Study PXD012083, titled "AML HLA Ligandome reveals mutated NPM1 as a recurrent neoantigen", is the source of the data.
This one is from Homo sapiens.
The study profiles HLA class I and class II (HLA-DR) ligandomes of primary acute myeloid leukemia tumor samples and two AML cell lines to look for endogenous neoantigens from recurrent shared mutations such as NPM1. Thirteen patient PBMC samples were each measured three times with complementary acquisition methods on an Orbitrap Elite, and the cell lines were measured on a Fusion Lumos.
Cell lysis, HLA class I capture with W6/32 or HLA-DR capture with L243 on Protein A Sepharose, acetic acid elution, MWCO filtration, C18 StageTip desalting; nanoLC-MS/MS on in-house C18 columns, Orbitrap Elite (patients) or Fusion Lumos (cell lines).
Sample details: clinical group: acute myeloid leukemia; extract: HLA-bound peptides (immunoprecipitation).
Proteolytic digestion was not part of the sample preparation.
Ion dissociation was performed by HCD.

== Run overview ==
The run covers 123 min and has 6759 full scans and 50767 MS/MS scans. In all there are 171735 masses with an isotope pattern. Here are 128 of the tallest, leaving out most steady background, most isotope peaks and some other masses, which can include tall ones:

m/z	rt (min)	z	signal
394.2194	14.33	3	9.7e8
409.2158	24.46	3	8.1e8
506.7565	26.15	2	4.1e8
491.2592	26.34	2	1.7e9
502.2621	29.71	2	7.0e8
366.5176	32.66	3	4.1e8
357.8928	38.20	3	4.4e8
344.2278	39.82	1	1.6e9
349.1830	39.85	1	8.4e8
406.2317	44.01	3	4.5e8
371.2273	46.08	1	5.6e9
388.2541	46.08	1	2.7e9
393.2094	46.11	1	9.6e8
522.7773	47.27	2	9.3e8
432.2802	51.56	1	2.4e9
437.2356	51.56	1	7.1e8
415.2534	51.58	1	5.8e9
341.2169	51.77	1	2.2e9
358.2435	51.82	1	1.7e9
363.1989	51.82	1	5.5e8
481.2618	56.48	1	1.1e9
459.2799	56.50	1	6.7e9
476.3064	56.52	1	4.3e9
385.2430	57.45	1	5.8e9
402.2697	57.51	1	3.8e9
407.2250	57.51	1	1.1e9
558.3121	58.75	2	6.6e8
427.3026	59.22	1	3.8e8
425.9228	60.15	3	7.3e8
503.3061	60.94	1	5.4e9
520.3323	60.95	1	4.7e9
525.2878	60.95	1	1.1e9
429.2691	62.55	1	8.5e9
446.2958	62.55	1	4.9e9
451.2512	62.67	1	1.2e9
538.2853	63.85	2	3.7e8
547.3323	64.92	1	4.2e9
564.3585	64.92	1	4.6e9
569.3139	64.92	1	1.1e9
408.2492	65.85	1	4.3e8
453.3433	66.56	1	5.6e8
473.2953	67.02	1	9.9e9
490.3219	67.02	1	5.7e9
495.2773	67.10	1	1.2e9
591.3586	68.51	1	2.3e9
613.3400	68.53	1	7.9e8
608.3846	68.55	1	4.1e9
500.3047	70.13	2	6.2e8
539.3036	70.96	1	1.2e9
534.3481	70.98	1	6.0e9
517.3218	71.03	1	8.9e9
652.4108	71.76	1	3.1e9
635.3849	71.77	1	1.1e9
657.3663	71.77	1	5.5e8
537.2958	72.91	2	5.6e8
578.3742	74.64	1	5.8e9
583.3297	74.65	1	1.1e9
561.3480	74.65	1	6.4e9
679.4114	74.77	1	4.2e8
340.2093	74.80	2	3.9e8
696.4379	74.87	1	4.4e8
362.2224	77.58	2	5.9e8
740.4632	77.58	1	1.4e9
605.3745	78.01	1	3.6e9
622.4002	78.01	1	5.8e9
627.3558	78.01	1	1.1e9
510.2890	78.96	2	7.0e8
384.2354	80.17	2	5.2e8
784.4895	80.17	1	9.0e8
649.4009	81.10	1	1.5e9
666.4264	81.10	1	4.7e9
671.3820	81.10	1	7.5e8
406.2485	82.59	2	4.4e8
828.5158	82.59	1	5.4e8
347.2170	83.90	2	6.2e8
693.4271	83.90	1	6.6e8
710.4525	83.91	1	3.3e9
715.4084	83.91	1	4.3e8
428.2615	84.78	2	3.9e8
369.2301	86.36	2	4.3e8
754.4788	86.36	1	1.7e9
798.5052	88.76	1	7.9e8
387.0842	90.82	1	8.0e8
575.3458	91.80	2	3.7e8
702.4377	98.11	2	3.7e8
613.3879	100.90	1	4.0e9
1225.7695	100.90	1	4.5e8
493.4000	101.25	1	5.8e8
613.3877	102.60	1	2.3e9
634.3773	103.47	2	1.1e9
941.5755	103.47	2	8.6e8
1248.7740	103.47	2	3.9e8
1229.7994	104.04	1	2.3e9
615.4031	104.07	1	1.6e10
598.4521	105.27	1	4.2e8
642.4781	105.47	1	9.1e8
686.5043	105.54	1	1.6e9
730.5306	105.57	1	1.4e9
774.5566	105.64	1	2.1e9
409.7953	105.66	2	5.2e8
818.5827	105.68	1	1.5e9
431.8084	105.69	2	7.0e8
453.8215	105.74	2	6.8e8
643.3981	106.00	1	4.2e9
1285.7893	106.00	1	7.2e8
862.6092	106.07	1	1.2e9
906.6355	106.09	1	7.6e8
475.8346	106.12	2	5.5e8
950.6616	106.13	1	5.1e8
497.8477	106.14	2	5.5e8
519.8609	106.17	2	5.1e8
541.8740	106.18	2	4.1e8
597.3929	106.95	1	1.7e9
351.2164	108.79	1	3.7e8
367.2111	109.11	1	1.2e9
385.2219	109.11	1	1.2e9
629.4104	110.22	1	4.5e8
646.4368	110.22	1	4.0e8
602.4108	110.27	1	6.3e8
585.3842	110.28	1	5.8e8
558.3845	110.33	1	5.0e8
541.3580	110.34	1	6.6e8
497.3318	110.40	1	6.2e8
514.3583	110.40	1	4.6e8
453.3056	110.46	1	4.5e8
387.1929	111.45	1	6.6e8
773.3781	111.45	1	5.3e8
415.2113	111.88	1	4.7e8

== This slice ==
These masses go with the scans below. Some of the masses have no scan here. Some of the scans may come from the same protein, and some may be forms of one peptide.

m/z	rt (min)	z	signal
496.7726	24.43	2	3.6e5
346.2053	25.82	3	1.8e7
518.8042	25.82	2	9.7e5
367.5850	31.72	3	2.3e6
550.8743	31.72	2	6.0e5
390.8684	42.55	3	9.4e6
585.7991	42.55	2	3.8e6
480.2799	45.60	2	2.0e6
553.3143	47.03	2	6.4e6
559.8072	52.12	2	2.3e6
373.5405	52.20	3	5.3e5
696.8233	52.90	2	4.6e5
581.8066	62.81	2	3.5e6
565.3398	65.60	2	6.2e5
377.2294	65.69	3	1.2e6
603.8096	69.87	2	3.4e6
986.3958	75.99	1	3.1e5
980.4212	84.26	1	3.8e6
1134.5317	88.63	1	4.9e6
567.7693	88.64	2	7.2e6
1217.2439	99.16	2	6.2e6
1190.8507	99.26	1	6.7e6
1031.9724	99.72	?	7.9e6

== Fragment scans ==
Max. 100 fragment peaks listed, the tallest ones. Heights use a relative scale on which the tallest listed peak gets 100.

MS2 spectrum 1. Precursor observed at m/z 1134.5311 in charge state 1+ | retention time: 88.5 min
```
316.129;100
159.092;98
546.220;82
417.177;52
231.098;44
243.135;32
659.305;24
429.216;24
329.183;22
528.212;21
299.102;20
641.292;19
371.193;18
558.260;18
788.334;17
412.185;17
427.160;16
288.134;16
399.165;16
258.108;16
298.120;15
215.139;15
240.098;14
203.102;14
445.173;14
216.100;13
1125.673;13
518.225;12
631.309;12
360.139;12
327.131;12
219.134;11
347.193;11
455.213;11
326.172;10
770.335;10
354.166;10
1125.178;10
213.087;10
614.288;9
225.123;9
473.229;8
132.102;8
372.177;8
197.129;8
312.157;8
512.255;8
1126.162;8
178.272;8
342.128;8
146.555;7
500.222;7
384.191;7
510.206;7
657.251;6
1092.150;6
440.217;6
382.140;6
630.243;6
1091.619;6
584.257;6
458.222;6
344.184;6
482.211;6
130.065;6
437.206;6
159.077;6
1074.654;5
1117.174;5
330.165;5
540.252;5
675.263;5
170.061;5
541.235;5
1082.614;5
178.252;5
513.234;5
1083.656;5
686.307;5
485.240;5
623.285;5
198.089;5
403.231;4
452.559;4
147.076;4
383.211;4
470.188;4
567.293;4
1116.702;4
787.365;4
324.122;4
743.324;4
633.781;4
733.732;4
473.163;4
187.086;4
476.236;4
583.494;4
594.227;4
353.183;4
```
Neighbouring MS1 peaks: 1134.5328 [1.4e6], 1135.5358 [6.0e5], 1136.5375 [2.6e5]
Possible sequences:
1. TEWELEQSL (very strong)
From: Golgin subfamily A member 8N (GOLGA8N, F8WBI6) (or a close relative)
Peaks accounted for: {"132.10": "y1", "159.09": "Imm-W", "203.10": "a2", "219.13": "y2", "231.10": "b2", "329.18": "y3-H2O", "347.19": "y3", "353.18": "LEQ-H2O internal", "354.17": "ELE-H2O internal", "371.19": "LEQ internal", "372.18": "ELE internal", "417.18": "b3", "427.16": "EWE-H2O internal", "429.22": "WEL internal", "445.17": "EWE internal", "458.22": "y4-H2O", "476.24": "y4", "518.23": "a4", "528.21": "b4-H2O", "546.22": "b4", "558.26": "EWEL internal", "631.31": "a5", "641.29": "b5-H2O", "659.31": "b5", "770.34": "b6-H2O"}

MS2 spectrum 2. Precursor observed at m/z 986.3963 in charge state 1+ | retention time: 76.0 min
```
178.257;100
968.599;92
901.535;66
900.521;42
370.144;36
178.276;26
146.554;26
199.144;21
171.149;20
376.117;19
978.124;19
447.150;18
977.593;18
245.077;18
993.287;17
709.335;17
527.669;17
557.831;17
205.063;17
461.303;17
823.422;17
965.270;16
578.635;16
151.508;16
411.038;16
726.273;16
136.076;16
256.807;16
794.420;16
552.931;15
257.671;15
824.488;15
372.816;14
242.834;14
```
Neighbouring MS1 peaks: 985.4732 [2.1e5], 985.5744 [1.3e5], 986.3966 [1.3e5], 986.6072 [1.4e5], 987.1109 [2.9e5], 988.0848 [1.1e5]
Possible sequences:
1. DEMAAVM[Oxidation]GF (strong)
From: Zinc finger matrin-type protein 2 (ZMAT2, Q96NC0)
Peaks accounted for: {"245.08": "b2", "370.14": "y3", "376.12": "b3", "447.15": "b4"}

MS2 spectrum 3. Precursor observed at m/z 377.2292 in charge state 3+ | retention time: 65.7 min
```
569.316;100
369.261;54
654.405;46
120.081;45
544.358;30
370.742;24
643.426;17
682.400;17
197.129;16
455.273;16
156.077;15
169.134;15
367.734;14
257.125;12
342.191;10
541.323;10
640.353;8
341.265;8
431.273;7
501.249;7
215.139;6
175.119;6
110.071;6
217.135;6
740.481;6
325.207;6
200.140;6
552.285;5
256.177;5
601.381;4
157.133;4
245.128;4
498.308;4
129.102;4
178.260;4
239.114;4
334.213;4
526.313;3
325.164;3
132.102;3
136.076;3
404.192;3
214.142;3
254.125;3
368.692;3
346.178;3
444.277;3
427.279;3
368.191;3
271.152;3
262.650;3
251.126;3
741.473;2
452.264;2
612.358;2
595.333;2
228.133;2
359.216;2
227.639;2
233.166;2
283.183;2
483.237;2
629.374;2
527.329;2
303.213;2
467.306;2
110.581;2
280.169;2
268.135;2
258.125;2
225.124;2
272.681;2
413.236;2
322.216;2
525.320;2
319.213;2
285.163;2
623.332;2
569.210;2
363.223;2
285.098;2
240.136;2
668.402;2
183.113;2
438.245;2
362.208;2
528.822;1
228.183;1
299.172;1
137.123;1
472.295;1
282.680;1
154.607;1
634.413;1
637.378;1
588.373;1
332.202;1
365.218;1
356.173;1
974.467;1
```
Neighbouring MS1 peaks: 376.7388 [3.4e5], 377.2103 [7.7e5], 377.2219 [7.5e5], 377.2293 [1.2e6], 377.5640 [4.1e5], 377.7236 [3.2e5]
Possible sequences:
1. ELFPVLQKR (very strong)
From: Integrator complex assembly factor BRAT1 (BRAT1, Q6PJG6)
Peaks accounted for: {"120.08": "Imm-F", "175.12": "y1", "215.14": "a2", "225.12": "b2-H2O", "272.68": "y4^2+", "303.21": "y2", "322.22": "y5^2+", "334.21": "y8^3+", "362.21": "a3", "370.74": "y6^2+", "431.27": "y3", "444.28": "y7^2+", "527.33": "y4-NH3", "544.36": "y4", "643.43": "y5", "740.48": "y6"}

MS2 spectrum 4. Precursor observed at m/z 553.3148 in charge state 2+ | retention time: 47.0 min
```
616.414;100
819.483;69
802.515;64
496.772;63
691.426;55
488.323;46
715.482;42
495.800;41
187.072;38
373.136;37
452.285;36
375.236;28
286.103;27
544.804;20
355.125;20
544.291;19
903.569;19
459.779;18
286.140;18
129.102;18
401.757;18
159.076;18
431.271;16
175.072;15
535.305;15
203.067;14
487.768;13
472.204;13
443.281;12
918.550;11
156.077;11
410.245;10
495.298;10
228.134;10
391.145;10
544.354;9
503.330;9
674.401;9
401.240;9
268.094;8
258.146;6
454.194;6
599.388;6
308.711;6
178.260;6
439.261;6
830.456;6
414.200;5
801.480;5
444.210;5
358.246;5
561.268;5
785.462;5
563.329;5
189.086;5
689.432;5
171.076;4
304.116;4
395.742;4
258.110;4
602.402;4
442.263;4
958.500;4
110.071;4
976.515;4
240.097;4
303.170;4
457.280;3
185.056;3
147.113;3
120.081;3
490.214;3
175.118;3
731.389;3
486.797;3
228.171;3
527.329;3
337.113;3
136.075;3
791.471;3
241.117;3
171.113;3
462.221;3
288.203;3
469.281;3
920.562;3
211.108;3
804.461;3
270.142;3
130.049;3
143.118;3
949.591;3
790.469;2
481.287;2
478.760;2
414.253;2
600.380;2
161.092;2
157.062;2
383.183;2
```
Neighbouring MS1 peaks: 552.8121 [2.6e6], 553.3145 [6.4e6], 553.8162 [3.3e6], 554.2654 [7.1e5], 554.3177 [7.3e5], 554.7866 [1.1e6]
Possible sequences:
1. DSTSVKISRL (very strong)
From: Golgin subfamily A member 8N (GOLGA8N, F8WBI6) (or a close relative)
Peaks accounted for: {"161.09": "ST-CO internal", "171.08": "ST-H2O internal", "175.07": "a2", "185.06": "b2-H2O", "189.09": "ST internal", "203.07": "b2", "228.17": "VK internal", "286.10": "b3-H2O", "288.20": "y2", "304.12": "b3", "308.71": "y5^2+", "358.25": "y6^2+", "373.14": "b4-H2O", "375.24": "y3", "391.15": "b4", "401.76": "y7^2+", "443.28": "y8-H2O^2+", "452.29": "y8^2+", "462.22": "a5", "472.20": "b5-H2O", "478.76": "b9-H2O^2+", "486.80": "y9-H2O^2+", "487.77": "b9^2+", "488.32": "y4", "490.21": "b5", "495.80": "y9^2+", "544.80": "parent-NH3^2+", "599.39": "y5-NH3", "616.41": "y5", "715.48": "y6", "731.39": "b7", "802.52": "y7", "903.57": "y8"}
Probable second peptide in the scan: DAVQFIRQK (2+, m/z 552.81): y1 147.11, b2 187.07, b3 286.14, b4 414.20, y3 431.27, y4 544.35, b5 561.27, y5 691.43, y6 819.48, b7 830.46, y7 918.55

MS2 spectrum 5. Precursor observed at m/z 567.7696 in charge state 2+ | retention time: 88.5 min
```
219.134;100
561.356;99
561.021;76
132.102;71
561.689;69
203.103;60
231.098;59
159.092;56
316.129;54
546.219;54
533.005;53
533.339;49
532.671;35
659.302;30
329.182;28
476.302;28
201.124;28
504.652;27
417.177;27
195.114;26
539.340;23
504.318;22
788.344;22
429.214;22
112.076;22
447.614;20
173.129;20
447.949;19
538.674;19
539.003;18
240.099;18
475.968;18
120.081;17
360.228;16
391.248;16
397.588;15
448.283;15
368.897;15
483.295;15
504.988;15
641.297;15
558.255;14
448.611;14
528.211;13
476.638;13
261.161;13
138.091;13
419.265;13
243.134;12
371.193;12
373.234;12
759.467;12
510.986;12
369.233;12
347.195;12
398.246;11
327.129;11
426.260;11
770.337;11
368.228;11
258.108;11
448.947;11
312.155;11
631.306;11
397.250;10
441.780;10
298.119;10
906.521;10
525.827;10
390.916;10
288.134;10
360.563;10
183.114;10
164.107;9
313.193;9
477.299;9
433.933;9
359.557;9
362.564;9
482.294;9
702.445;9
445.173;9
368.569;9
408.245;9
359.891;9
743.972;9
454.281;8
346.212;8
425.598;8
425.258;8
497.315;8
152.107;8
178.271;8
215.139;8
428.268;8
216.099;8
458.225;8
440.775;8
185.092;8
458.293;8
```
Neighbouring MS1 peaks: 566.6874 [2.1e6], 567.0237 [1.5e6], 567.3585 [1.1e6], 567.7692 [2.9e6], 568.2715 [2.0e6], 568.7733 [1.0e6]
The same neutral mass as scan 1, at another charge and at about the same time. Recurring here: scan 1's b2, b3, b4, b5, y1, y2 and y3.
Possible sequences:
1. TEWELEQSL (very strong)
From: Golgin subfamily A member 8N (GOLGA8N, F8WBI6) (or a close relative)
Peaks accounted for: {"132.10": "y1", "159.09": "Imm-W", "201.12": "y2-H2O", "203.10": "a2", "219.13": "y2", "231.10": "b2", "329.18": "y3-H2O", "347.20": "y3", "371.19": "LEQ internal", "417.18": "b3", "429.21": "WEL internal", "445.17": "EWE internal", "458.23": "y4-H2O", "528.21": "b4-H2O", "546.22": "b4", "558.26": "EWEL internal", "631.31": "a5", "641.30": "b5-H2O", "659.30": "b5", "770.34": "b6-H2O", "788.34": "b6"}

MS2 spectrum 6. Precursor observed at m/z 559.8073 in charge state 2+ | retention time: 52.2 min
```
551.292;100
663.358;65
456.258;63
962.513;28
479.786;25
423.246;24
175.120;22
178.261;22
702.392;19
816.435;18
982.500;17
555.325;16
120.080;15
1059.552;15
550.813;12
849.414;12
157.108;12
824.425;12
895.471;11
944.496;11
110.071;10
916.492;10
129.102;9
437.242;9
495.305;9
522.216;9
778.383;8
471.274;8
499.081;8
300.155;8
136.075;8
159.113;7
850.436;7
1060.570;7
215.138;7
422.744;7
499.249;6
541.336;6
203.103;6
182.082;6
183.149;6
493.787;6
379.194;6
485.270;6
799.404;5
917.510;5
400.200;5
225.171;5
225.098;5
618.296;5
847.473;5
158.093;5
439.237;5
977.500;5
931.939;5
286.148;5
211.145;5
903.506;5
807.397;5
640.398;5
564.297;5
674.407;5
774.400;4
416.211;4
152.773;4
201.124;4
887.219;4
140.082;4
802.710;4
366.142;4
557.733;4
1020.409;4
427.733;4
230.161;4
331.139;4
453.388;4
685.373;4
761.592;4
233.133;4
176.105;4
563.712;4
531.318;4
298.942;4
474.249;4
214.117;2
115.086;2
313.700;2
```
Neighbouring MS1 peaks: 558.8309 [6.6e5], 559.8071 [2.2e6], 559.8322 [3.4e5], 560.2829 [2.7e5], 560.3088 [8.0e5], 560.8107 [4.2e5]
Possible sequences:
1. RLADVFNQR (very strong)
From: Polyribonucleotide 5'-hydroxyl-kinase Clp1 (CLP1, Q92989)
Peaks accounted for: {"120.08": "Imm-F", "157.11": "y1-H2O", "158.09": "y1-NH3", "175.12": "y1", "286.15": "y2-NH3", "300.16": "LAD internal", "400.20": "y3-NH3", "416.21": "y7-H2O^2+", "439.24": "b4-NH3", "456.26": "b4", "551.29": "parent-NH3^2+", "555.33": "b5", "564.30": "y4", "663.36": "y5", "685.37": "b6-NH3", "702.39": "b6", "778.38": "y6", "799.40": "b7-NH3", "816.44": "b7", "849.41": "y7", "944.50": "b8", "962.51": "y8"}

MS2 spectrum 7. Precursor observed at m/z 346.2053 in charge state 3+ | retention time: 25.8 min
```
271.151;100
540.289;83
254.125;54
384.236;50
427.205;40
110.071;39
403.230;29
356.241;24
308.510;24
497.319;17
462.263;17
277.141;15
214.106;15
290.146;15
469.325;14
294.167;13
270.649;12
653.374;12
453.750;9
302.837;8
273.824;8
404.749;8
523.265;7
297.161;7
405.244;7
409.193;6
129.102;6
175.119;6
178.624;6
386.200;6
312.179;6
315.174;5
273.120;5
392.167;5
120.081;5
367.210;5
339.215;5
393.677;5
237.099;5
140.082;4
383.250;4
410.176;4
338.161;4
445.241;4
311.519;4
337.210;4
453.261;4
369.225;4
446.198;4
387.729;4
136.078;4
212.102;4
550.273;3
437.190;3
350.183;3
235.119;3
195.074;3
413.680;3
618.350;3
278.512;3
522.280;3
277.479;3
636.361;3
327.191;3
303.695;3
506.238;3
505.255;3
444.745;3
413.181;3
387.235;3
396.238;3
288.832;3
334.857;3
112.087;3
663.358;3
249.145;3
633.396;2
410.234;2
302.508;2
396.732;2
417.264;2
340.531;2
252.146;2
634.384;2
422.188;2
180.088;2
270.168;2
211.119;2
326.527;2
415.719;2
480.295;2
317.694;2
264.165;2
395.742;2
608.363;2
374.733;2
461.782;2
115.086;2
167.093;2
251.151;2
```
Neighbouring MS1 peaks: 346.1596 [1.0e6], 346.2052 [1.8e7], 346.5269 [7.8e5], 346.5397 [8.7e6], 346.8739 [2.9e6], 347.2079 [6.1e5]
Possible sequences:
1. NRIIHRDL (strong)
From: Inhibitor of nuclear factor kappa-B kinase subunit beta (IKBKB, O14920)
Peaks accounted for: {"110.07": "Imm-H", "112.09": "Imm-R-NH3", "136.08": "b2^2+", "251.15": "IH internal", "254.13": "b2-NH3", "270.65": "y4^2+", "271.15": "b2", "294.17": "HR internal", "317.69": "b5^2+", "327.19": "y5^2+", "340.53": "parent-NH3^3+", "356.24": "a3", "367.21": "b3-NH3", "384.24": "b3", "386.20": "y3-NH3", "387.24": "b6-NH3^2+", "395.74": "b6^2+", "403.23": "y3", "409.19": "HRD internal", "444.75": "b7-NH3^2+", "453.26": "b7^2+", "461.78": "y7^2+", "469.33": "a4", "480.30": "b4-NH3", "497.32": "b4", "522.28": "y4-H2O", "523.27": "y4-NH3", "540.29": "y4", "634.38": "b5", "653.37": "y5"}

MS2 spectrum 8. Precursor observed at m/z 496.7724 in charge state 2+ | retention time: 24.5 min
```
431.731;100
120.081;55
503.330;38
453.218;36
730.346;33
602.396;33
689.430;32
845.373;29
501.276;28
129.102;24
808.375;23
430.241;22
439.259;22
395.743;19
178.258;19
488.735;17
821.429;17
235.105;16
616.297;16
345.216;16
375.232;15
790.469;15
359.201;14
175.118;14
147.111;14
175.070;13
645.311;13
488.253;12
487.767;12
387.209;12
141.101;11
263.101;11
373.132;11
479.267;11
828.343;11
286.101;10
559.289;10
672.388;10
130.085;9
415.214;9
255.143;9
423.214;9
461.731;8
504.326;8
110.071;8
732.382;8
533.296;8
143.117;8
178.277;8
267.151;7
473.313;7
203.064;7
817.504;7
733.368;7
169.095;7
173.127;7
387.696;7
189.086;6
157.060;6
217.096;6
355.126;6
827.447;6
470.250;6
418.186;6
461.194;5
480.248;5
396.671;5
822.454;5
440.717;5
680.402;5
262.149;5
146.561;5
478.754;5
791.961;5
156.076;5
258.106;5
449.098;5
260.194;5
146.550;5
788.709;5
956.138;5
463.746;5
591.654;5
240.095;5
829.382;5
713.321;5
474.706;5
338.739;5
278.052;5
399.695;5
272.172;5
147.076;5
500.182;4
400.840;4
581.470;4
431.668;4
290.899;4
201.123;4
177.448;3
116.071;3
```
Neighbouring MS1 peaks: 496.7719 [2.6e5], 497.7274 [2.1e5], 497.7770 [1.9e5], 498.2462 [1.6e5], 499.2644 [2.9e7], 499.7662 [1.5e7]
Compared with scan 4, this peptide measures about 113.08 Da lighter. Shared peaks include that scan's b2. Shifted by that mass: that scan's y2 to 175.12 (y1 here), y3 to 262.15 (y2 here), y4 to 375.23 (y3 here), y5 to 503.33 (y4 here), y6 to 602.40 (y5 here).
Possible sequences:
1. DSTSVKISR (very strong)
From: Golgin subfamily A member 8N (GOLGA8N, F8WBI6) (or a close relative)
Peaks accounted for: {"175.07": "a2", "175.12": "y1", "203.06": "b2", "262.15": "y2", "286.10": "b3-H2O", "345.22": "y6^2+", "373.13": "b4-H2O", "375.23": "y3", "395.74": "y7^2+", "439.26": "y8^2+", "487.77": "parent-H2O^2+", "488.25": "parent-NH3^2+", "503.33": "y4", "602.40": "y5", "672.39": "y6-NH3", "689.43": "y6", "790.47": "y7"}
Probable second peptide in the scan: FDNDAASPR (2+, m/z 496.73): b2 263.10, y2 272.17, y3 359.20, y4 430.24, y5 501.28, y6 616.30, y7 730.35, y8 845.37

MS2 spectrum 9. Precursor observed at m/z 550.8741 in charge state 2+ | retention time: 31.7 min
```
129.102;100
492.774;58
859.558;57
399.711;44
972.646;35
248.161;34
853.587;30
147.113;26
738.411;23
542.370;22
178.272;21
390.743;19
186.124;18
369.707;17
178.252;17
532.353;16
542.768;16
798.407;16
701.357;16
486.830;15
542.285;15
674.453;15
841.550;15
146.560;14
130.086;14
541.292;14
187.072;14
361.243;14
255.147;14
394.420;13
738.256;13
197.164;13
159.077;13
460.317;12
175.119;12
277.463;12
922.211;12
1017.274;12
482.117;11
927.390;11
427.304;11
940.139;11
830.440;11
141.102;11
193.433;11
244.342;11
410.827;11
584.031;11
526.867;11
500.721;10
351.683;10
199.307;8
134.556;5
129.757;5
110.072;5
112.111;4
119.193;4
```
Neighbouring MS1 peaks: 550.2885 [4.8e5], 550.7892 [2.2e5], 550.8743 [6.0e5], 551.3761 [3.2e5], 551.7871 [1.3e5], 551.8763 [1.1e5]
Possible sequences:
1. KLGKTIVITK (very strong)
From: Zinc finger matrin-type protein 2 (ZMAT2, Q96NC0)
Peaks accounted for: {"129.10": "y1-H2O", "130.09": "y1-NH3", "147.11": "y1", "248.16": "y2", "361.24": "y3", "427.30": "b4", "460.32": "y4", "486.83": "y9^2+", "542.37": "parent-NH3^2+", "674.45": "y6", "841.55": "y8-H2O", "853.59": "b8", "859.56": "y8", "972.65": "y9"}

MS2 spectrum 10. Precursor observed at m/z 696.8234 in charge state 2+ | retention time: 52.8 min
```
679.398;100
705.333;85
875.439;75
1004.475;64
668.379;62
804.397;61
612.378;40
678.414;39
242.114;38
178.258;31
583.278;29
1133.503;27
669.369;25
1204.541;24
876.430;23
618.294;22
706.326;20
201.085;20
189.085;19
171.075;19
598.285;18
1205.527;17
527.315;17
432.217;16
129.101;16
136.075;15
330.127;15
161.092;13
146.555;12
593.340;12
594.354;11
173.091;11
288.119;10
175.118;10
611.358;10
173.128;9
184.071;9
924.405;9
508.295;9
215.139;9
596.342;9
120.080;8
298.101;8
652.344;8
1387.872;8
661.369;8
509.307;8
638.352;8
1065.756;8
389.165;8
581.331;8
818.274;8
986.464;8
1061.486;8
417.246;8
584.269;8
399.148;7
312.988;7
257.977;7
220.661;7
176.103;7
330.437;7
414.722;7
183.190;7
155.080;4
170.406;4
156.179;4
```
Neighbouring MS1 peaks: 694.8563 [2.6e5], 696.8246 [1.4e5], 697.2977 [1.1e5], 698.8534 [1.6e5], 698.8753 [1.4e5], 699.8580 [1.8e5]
Possible sequences:
1. TSAEEAVSWQER (very strong)
From: DNA-directed DNA/RNA polymerase mu (POLM, Q9NP87)
Peaks accounted for: {"161.09": "a2", "171.08": "b2-H2O", "175.12": "y1", "189.09": "b2", "242.11": "b3-H2O", "288.12": "SAE internal", "330.13": "AEE internal", "389.17": "b4", "432.22": "y3", "618.29": "y4", "705.33": "y5", "804.40": "y6", "875.44": "y7", "986.46": "y8-H2O", "1004.48": "y8", "1133.50": "y9", "1204.54": "y10"}

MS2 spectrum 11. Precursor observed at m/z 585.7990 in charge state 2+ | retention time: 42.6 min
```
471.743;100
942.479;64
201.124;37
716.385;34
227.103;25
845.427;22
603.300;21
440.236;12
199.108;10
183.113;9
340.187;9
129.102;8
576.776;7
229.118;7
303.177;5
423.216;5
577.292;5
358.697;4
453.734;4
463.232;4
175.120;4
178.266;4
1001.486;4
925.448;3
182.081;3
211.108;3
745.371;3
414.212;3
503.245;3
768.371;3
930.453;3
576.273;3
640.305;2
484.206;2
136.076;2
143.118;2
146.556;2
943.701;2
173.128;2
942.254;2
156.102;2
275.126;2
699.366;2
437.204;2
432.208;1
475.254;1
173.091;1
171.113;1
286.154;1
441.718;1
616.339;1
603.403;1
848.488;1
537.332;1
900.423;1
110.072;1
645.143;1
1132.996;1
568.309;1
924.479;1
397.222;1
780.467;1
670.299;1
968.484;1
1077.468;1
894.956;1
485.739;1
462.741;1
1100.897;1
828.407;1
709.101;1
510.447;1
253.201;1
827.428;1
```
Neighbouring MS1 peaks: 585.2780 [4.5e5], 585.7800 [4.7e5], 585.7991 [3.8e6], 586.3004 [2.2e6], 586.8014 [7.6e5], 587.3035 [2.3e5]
Possible sequences:
1. EVPELYHQR (very strong)
From: KIF-binding protein (KIFBP, Q96EK5)
Peaks accounted for: {"110.07": "Imm-H", "136.08": "Imm-Y", "175.12": "y1", "199.11": "PE-CO internal", "201.12": "a2", "211.11": "b2-H2O", "227.10": "PE internal", "229.12": "b2", "286.15": "y2-NH3", "303.18": "y2", "340.19": "PEL internal", "358.70": "y5^2+", "414.21": "y6-H2O^2+", "423.22": "y6^2+", "437.20": "b4-H2O", "440.24": "y3", "462.74": "y7-H2O^2+", "463.23": "y7-NH3^2+", "471.74": "y7^2+", "577.29": "parent-NH3^2+", "603.30": "y4", "640.31": "PELYH internal", "699.37": "y5-NH3", "716.39": "y5", "768.37": "PELYHQ internal", "828.41": "y6-NH3", "845.43": "y6", "924.48": "y7-H2O", "925.45": "y7-NH3", "942.48": "y7"}

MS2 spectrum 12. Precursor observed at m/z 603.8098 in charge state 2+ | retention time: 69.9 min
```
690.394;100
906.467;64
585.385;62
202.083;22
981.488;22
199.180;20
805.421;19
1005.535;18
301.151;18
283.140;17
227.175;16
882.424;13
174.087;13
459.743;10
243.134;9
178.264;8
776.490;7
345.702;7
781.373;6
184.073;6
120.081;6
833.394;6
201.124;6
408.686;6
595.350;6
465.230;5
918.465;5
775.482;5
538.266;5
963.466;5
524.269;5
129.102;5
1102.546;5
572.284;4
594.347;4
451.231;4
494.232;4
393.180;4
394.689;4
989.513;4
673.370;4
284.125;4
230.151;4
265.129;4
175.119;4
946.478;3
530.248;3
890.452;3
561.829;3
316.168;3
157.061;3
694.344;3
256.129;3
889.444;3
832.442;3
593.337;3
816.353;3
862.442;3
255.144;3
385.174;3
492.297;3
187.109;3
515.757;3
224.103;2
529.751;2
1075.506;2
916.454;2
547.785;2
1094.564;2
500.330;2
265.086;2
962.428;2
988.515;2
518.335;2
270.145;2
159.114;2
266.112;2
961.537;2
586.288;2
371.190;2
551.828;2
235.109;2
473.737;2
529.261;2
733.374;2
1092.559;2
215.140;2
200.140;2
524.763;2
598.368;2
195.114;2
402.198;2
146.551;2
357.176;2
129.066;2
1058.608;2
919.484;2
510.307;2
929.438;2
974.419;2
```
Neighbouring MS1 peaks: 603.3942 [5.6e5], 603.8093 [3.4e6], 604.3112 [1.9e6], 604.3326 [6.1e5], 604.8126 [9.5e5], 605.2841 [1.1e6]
Possible sequences:
1. NSVTDPTGFLR (very strong)
From: Tetratricopeptide repeat protein 28 (TTC28, Q96AY4)
Peaks accounted for: {"120.08": "Imm-F", "159.11": "SV-CO internal", "174.09": "a2", "175.12": "y1", "184.07": "b2-H2O", "187.11": "SV internal", "201.12": "VT internal", "202.08": "b2", "256.13": "PTG internal", "283.14": "b3-H2O", "284.13": "b3-NH3", "301.15": "b3", "345.70": "y6^2+", "385.17": "b4-NH3", "402.20": "b4", "492.30": "y4", "593.34": "y5", "673.37": "y6-NH3", "690.39": "y6", "805.42": "y7", "889.44": "y8-NH3", "890.45": "y8-NH3 13C", "906.47": "y8", "988.52": "y9-NH3", "1005.54": "y9", "1092.56": "y10"}

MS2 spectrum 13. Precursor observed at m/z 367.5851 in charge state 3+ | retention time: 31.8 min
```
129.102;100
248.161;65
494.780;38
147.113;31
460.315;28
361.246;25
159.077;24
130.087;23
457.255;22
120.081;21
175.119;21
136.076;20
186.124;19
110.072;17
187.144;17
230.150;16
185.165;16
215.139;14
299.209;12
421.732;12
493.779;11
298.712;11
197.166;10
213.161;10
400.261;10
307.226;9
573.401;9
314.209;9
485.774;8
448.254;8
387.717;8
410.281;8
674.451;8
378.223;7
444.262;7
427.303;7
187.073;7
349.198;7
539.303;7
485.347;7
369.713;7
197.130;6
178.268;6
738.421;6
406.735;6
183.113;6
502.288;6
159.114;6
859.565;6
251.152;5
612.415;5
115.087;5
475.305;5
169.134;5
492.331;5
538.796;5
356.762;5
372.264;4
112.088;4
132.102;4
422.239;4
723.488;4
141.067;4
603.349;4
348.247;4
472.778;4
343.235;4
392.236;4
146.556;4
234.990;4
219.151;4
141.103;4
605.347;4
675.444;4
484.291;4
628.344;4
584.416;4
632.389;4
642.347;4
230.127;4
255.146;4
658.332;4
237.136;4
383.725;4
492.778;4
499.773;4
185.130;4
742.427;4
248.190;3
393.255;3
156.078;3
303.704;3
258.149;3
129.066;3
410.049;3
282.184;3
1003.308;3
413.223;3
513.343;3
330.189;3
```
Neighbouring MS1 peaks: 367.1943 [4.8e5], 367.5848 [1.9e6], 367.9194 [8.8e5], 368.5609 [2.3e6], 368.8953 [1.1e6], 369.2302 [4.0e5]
The same neutral mass as scan 9, in a different charge state and at about the same time. Recurring here: that scan's b4, y1, y2, y3, y4, y6 and y8.
Possible sequences:
1. KLGKTIVITK (very strong)
From: Zinc finger matrin-type protein 2 (ZMAT2, Q96NC0)
Peaks accounted for: {"129.10": "y1-H2O", "130.09": "y1-NH3", "141.10": "b3-H2O^2+", "147.11": "y1", "230.15": "y2-H2O", "248.16": "y2", "282.18": "b3-NH3", "299.21": "b3", "314.21": "TIV internal", "343.24": "y3-H2O", "361.25": "y3", "410.28": "b4-NH3", "427.30": "b4", "460.32": "y4", "573.40": "y5", "674.45": "y6", "723.49": "b7-NH3", "859.57": "y8"}

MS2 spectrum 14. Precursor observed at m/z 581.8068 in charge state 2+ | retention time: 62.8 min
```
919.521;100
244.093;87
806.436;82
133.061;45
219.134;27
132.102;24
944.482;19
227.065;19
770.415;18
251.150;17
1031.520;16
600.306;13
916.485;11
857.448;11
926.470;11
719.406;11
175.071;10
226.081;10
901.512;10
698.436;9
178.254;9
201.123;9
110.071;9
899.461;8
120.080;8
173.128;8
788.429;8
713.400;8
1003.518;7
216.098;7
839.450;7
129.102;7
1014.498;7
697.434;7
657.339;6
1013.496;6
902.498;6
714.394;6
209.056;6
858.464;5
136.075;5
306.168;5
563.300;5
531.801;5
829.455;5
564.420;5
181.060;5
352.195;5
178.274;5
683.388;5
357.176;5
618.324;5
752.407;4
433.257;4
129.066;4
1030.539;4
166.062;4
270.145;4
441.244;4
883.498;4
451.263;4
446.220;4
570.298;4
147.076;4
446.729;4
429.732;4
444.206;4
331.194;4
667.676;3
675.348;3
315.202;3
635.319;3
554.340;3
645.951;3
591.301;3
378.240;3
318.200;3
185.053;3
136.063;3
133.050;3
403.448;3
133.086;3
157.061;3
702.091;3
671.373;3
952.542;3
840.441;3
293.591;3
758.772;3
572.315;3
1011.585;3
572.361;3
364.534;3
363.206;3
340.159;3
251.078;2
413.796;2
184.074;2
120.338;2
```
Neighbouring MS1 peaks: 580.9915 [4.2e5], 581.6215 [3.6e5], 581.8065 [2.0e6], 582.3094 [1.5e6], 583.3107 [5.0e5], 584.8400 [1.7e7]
Possible sequences:
1. DQLSRLGSSSL (very strong)
From: SCY1-like protein 2 (SCYL2, Q6P3W7)
Peaks accounted for: {"132.10": "y1", "147.08": "SS-CO internal", "157.06": "SS-H2O internal", "175.07": "SS internal", "201.12": "y2-H2O", "216.10": "a2", "219.13": "y2", "226.08": "b2-H2O", "227.07": "b2-NH3", "244.09": "b2", "306.17": "y3", "357.18": "b3", "444.21": "b4", "451.26": "y9-H2O^2+", "563.30": "y6", "572.32": "a5", "600.31": "b5", "713.40": "b6", "719.41": "y7", "752.41": "b7-H2O", "770.42": "b7", "788.43": "y8-H2O", "806.44": "y8", "829.46": "a8", "857.45": "b8", "901.51": "y9-H2O", "902.50": "y9-NH3", "916.49": "a9", "919.52": "y9", "926.47": "b9-H2O", "944.48": "b9", "1003.52": "a10", "1013.50": "b10-H2O", "1014.50": "b10-H2O 13C", "1031.52": "b10"}

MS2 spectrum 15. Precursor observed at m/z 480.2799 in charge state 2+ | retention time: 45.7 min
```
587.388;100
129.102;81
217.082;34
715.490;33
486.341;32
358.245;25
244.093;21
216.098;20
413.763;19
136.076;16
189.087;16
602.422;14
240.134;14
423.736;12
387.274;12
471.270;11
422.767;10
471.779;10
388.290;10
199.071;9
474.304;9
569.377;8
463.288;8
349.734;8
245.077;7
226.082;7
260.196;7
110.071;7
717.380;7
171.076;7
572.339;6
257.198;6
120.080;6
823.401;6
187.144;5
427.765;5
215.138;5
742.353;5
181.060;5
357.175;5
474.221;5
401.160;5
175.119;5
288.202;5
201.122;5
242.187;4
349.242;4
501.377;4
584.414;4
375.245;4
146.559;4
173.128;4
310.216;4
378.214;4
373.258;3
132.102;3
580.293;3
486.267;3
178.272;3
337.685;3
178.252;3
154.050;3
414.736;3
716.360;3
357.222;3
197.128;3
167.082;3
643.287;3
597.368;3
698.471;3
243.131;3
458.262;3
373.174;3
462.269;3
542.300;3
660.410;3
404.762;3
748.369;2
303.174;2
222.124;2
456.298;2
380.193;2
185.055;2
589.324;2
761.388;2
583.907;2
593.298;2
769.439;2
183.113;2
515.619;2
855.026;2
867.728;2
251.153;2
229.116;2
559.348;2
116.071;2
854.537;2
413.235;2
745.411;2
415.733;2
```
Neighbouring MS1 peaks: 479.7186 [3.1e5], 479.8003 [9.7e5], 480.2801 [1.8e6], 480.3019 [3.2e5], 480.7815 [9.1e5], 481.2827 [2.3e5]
Possible sequences:
1. DEKTVVRL (very strong)
From: Inhibitor of nuclear factor kappa-B kinase subunit beta (IKBKB, O14920)
Peaks accounted for: {"132.10": "y1", "217.08": "a2", "245.08": "b2", "288.20": "y2", "349.24": "y6-H2O^2+", "349.73": "y6-NH3^2+", "358.25": "y6^2+", "373.17": "b3", "387.27": "y3", "413.76": "y7-H2O^2+", "414.74": "b7^2+", "422.77": "y7^2+", "458.26": "EKTV internal", "471.27": "parent-H2O^2+", "474.22": "b4", "486.34": "y4", "569.38": "y5-H2O", "587.39": "y5", "715.49": "y6"}

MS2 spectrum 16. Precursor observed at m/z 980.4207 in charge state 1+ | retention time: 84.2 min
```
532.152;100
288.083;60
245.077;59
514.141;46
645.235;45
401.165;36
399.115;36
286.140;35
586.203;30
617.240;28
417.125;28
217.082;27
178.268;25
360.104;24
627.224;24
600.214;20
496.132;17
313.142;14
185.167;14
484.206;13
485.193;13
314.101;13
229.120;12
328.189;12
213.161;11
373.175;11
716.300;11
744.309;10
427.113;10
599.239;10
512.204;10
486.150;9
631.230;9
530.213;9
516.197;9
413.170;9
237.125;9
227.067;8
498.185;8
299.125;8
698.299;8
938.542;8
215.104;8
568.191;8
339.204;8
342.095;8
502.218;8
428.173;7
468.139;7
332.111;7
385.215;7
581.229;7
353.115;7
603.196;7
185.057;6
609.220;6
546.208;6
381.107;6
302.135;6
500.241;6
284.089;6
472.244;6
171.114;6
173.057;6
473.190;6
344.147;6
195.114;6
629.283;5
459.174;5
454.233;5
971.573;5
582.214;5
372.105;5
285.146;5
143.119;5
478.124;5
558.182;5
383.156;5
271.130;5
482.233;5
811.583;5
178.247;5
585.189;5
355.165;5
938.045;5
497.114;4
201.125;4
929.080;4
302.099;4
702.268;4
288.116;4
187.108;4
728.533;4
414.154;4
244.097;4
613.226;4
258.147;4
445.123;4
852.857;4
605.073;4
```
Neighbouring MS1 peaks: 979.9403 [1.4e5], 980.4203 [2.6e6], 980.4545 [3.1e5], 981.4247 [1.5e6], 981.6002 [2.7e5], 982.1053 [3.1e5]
Possible sequences:
1. DEDGDLVAF (very strong)
From: Sequestosome-1 (SQSTM1, Q13501)
Peaks accounted for: {"217.08": "a2", "237.13": "y2", "245.08": "b2", "284.09": "EDG-H2O internal", "286.14": "GDL internal", "288.08": "DGD internal", "302.10": "EDG internal", "328.19": "DLV internal", "332.11": "a3", "360.10": "b3", "399.12": "b4-H2O", "401.17": "DGDL internal", "417.13": "b4", "514.14": "b5-H2O", "532.15": "b5", "617.24": "a6", "627.22": "b6-H2O", "645.24": "b6", "744.31": "b7"}

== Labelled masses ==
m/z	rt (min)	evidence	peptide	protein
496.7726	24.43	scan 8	DSTSVKISR	GOLGA8N (or a close relative)
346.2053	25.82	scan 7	NRIIHRDL	IKBKB
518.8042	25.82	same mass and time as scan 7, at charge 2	NRIIHRDL	IKBKB
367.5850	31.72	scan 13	KLGKTIVITK	ZMAT2
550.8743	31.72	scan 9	KLGKTIVITK	ZMAT2
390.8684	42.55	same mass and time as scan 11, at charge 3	EVPELYHQR	KIFBP
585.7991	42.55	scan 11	EVPELYHQR	KIFBP
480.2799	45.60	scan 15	DEKTVVRL	IKBKB
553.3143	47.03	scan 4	DSTSVKISRL	GOLGA8N (or a close relative)
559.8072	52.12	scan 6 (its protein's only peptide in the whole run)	RLADVFNQR	CLP1 (rests on one peptide)
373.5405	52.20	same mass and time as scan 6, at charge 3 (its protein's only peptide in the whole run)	RLADVFNQR	CLP1 (rests on one peptide)
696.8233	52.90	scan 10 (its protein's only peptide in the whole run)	TSAEEAVSWQER	POLM (rests on one peptide)
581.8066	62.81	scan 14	DQLSRLGSSSL	SCYL2
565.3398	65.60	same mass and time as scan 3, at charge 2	ELFPVLQKR	BRAT1
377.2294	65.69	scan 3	ELFPVLQKR	BRAT1
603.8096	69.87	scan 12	NSVTDPTGFLR	TTC28
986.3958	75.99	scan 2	DEMAAVM[Oxidation]GF	ZMAT2
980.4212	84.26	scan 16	DEDGDLVAF	SQSTM1
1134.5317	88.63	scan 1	TEWELEQSL	GOLGA8N (or a close relative)
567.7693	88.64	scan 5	TEWELEQSL	GOLGA8N (or a close relative)
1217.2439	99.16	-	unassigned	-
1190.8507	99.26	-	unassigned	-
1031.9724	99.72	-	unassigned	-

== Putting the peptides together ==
- Scans 1, 4, 5 and 8: 3 peptides of Golgin subfamily A member 8N (GOLGA8N, F8WBI6). These scans cover residues 87-96 and 206-214 of its 632 residues. Each could also come from a close relative.
- Scans 2, 9 and 13: 2 peptides of Zinc finger matrin-type protein 2 (ZMAT2, Q96NC0). These scans cover residues 61-70 and 181-189 of its 199 residues.
- Scans 7 and 15: 2 peptides of Inhibitor of nuclear factor kappa-B kinase subunit beta (IKBKB, O14920). These scans cover residues 139-146 and 639-646 of its 756 residues.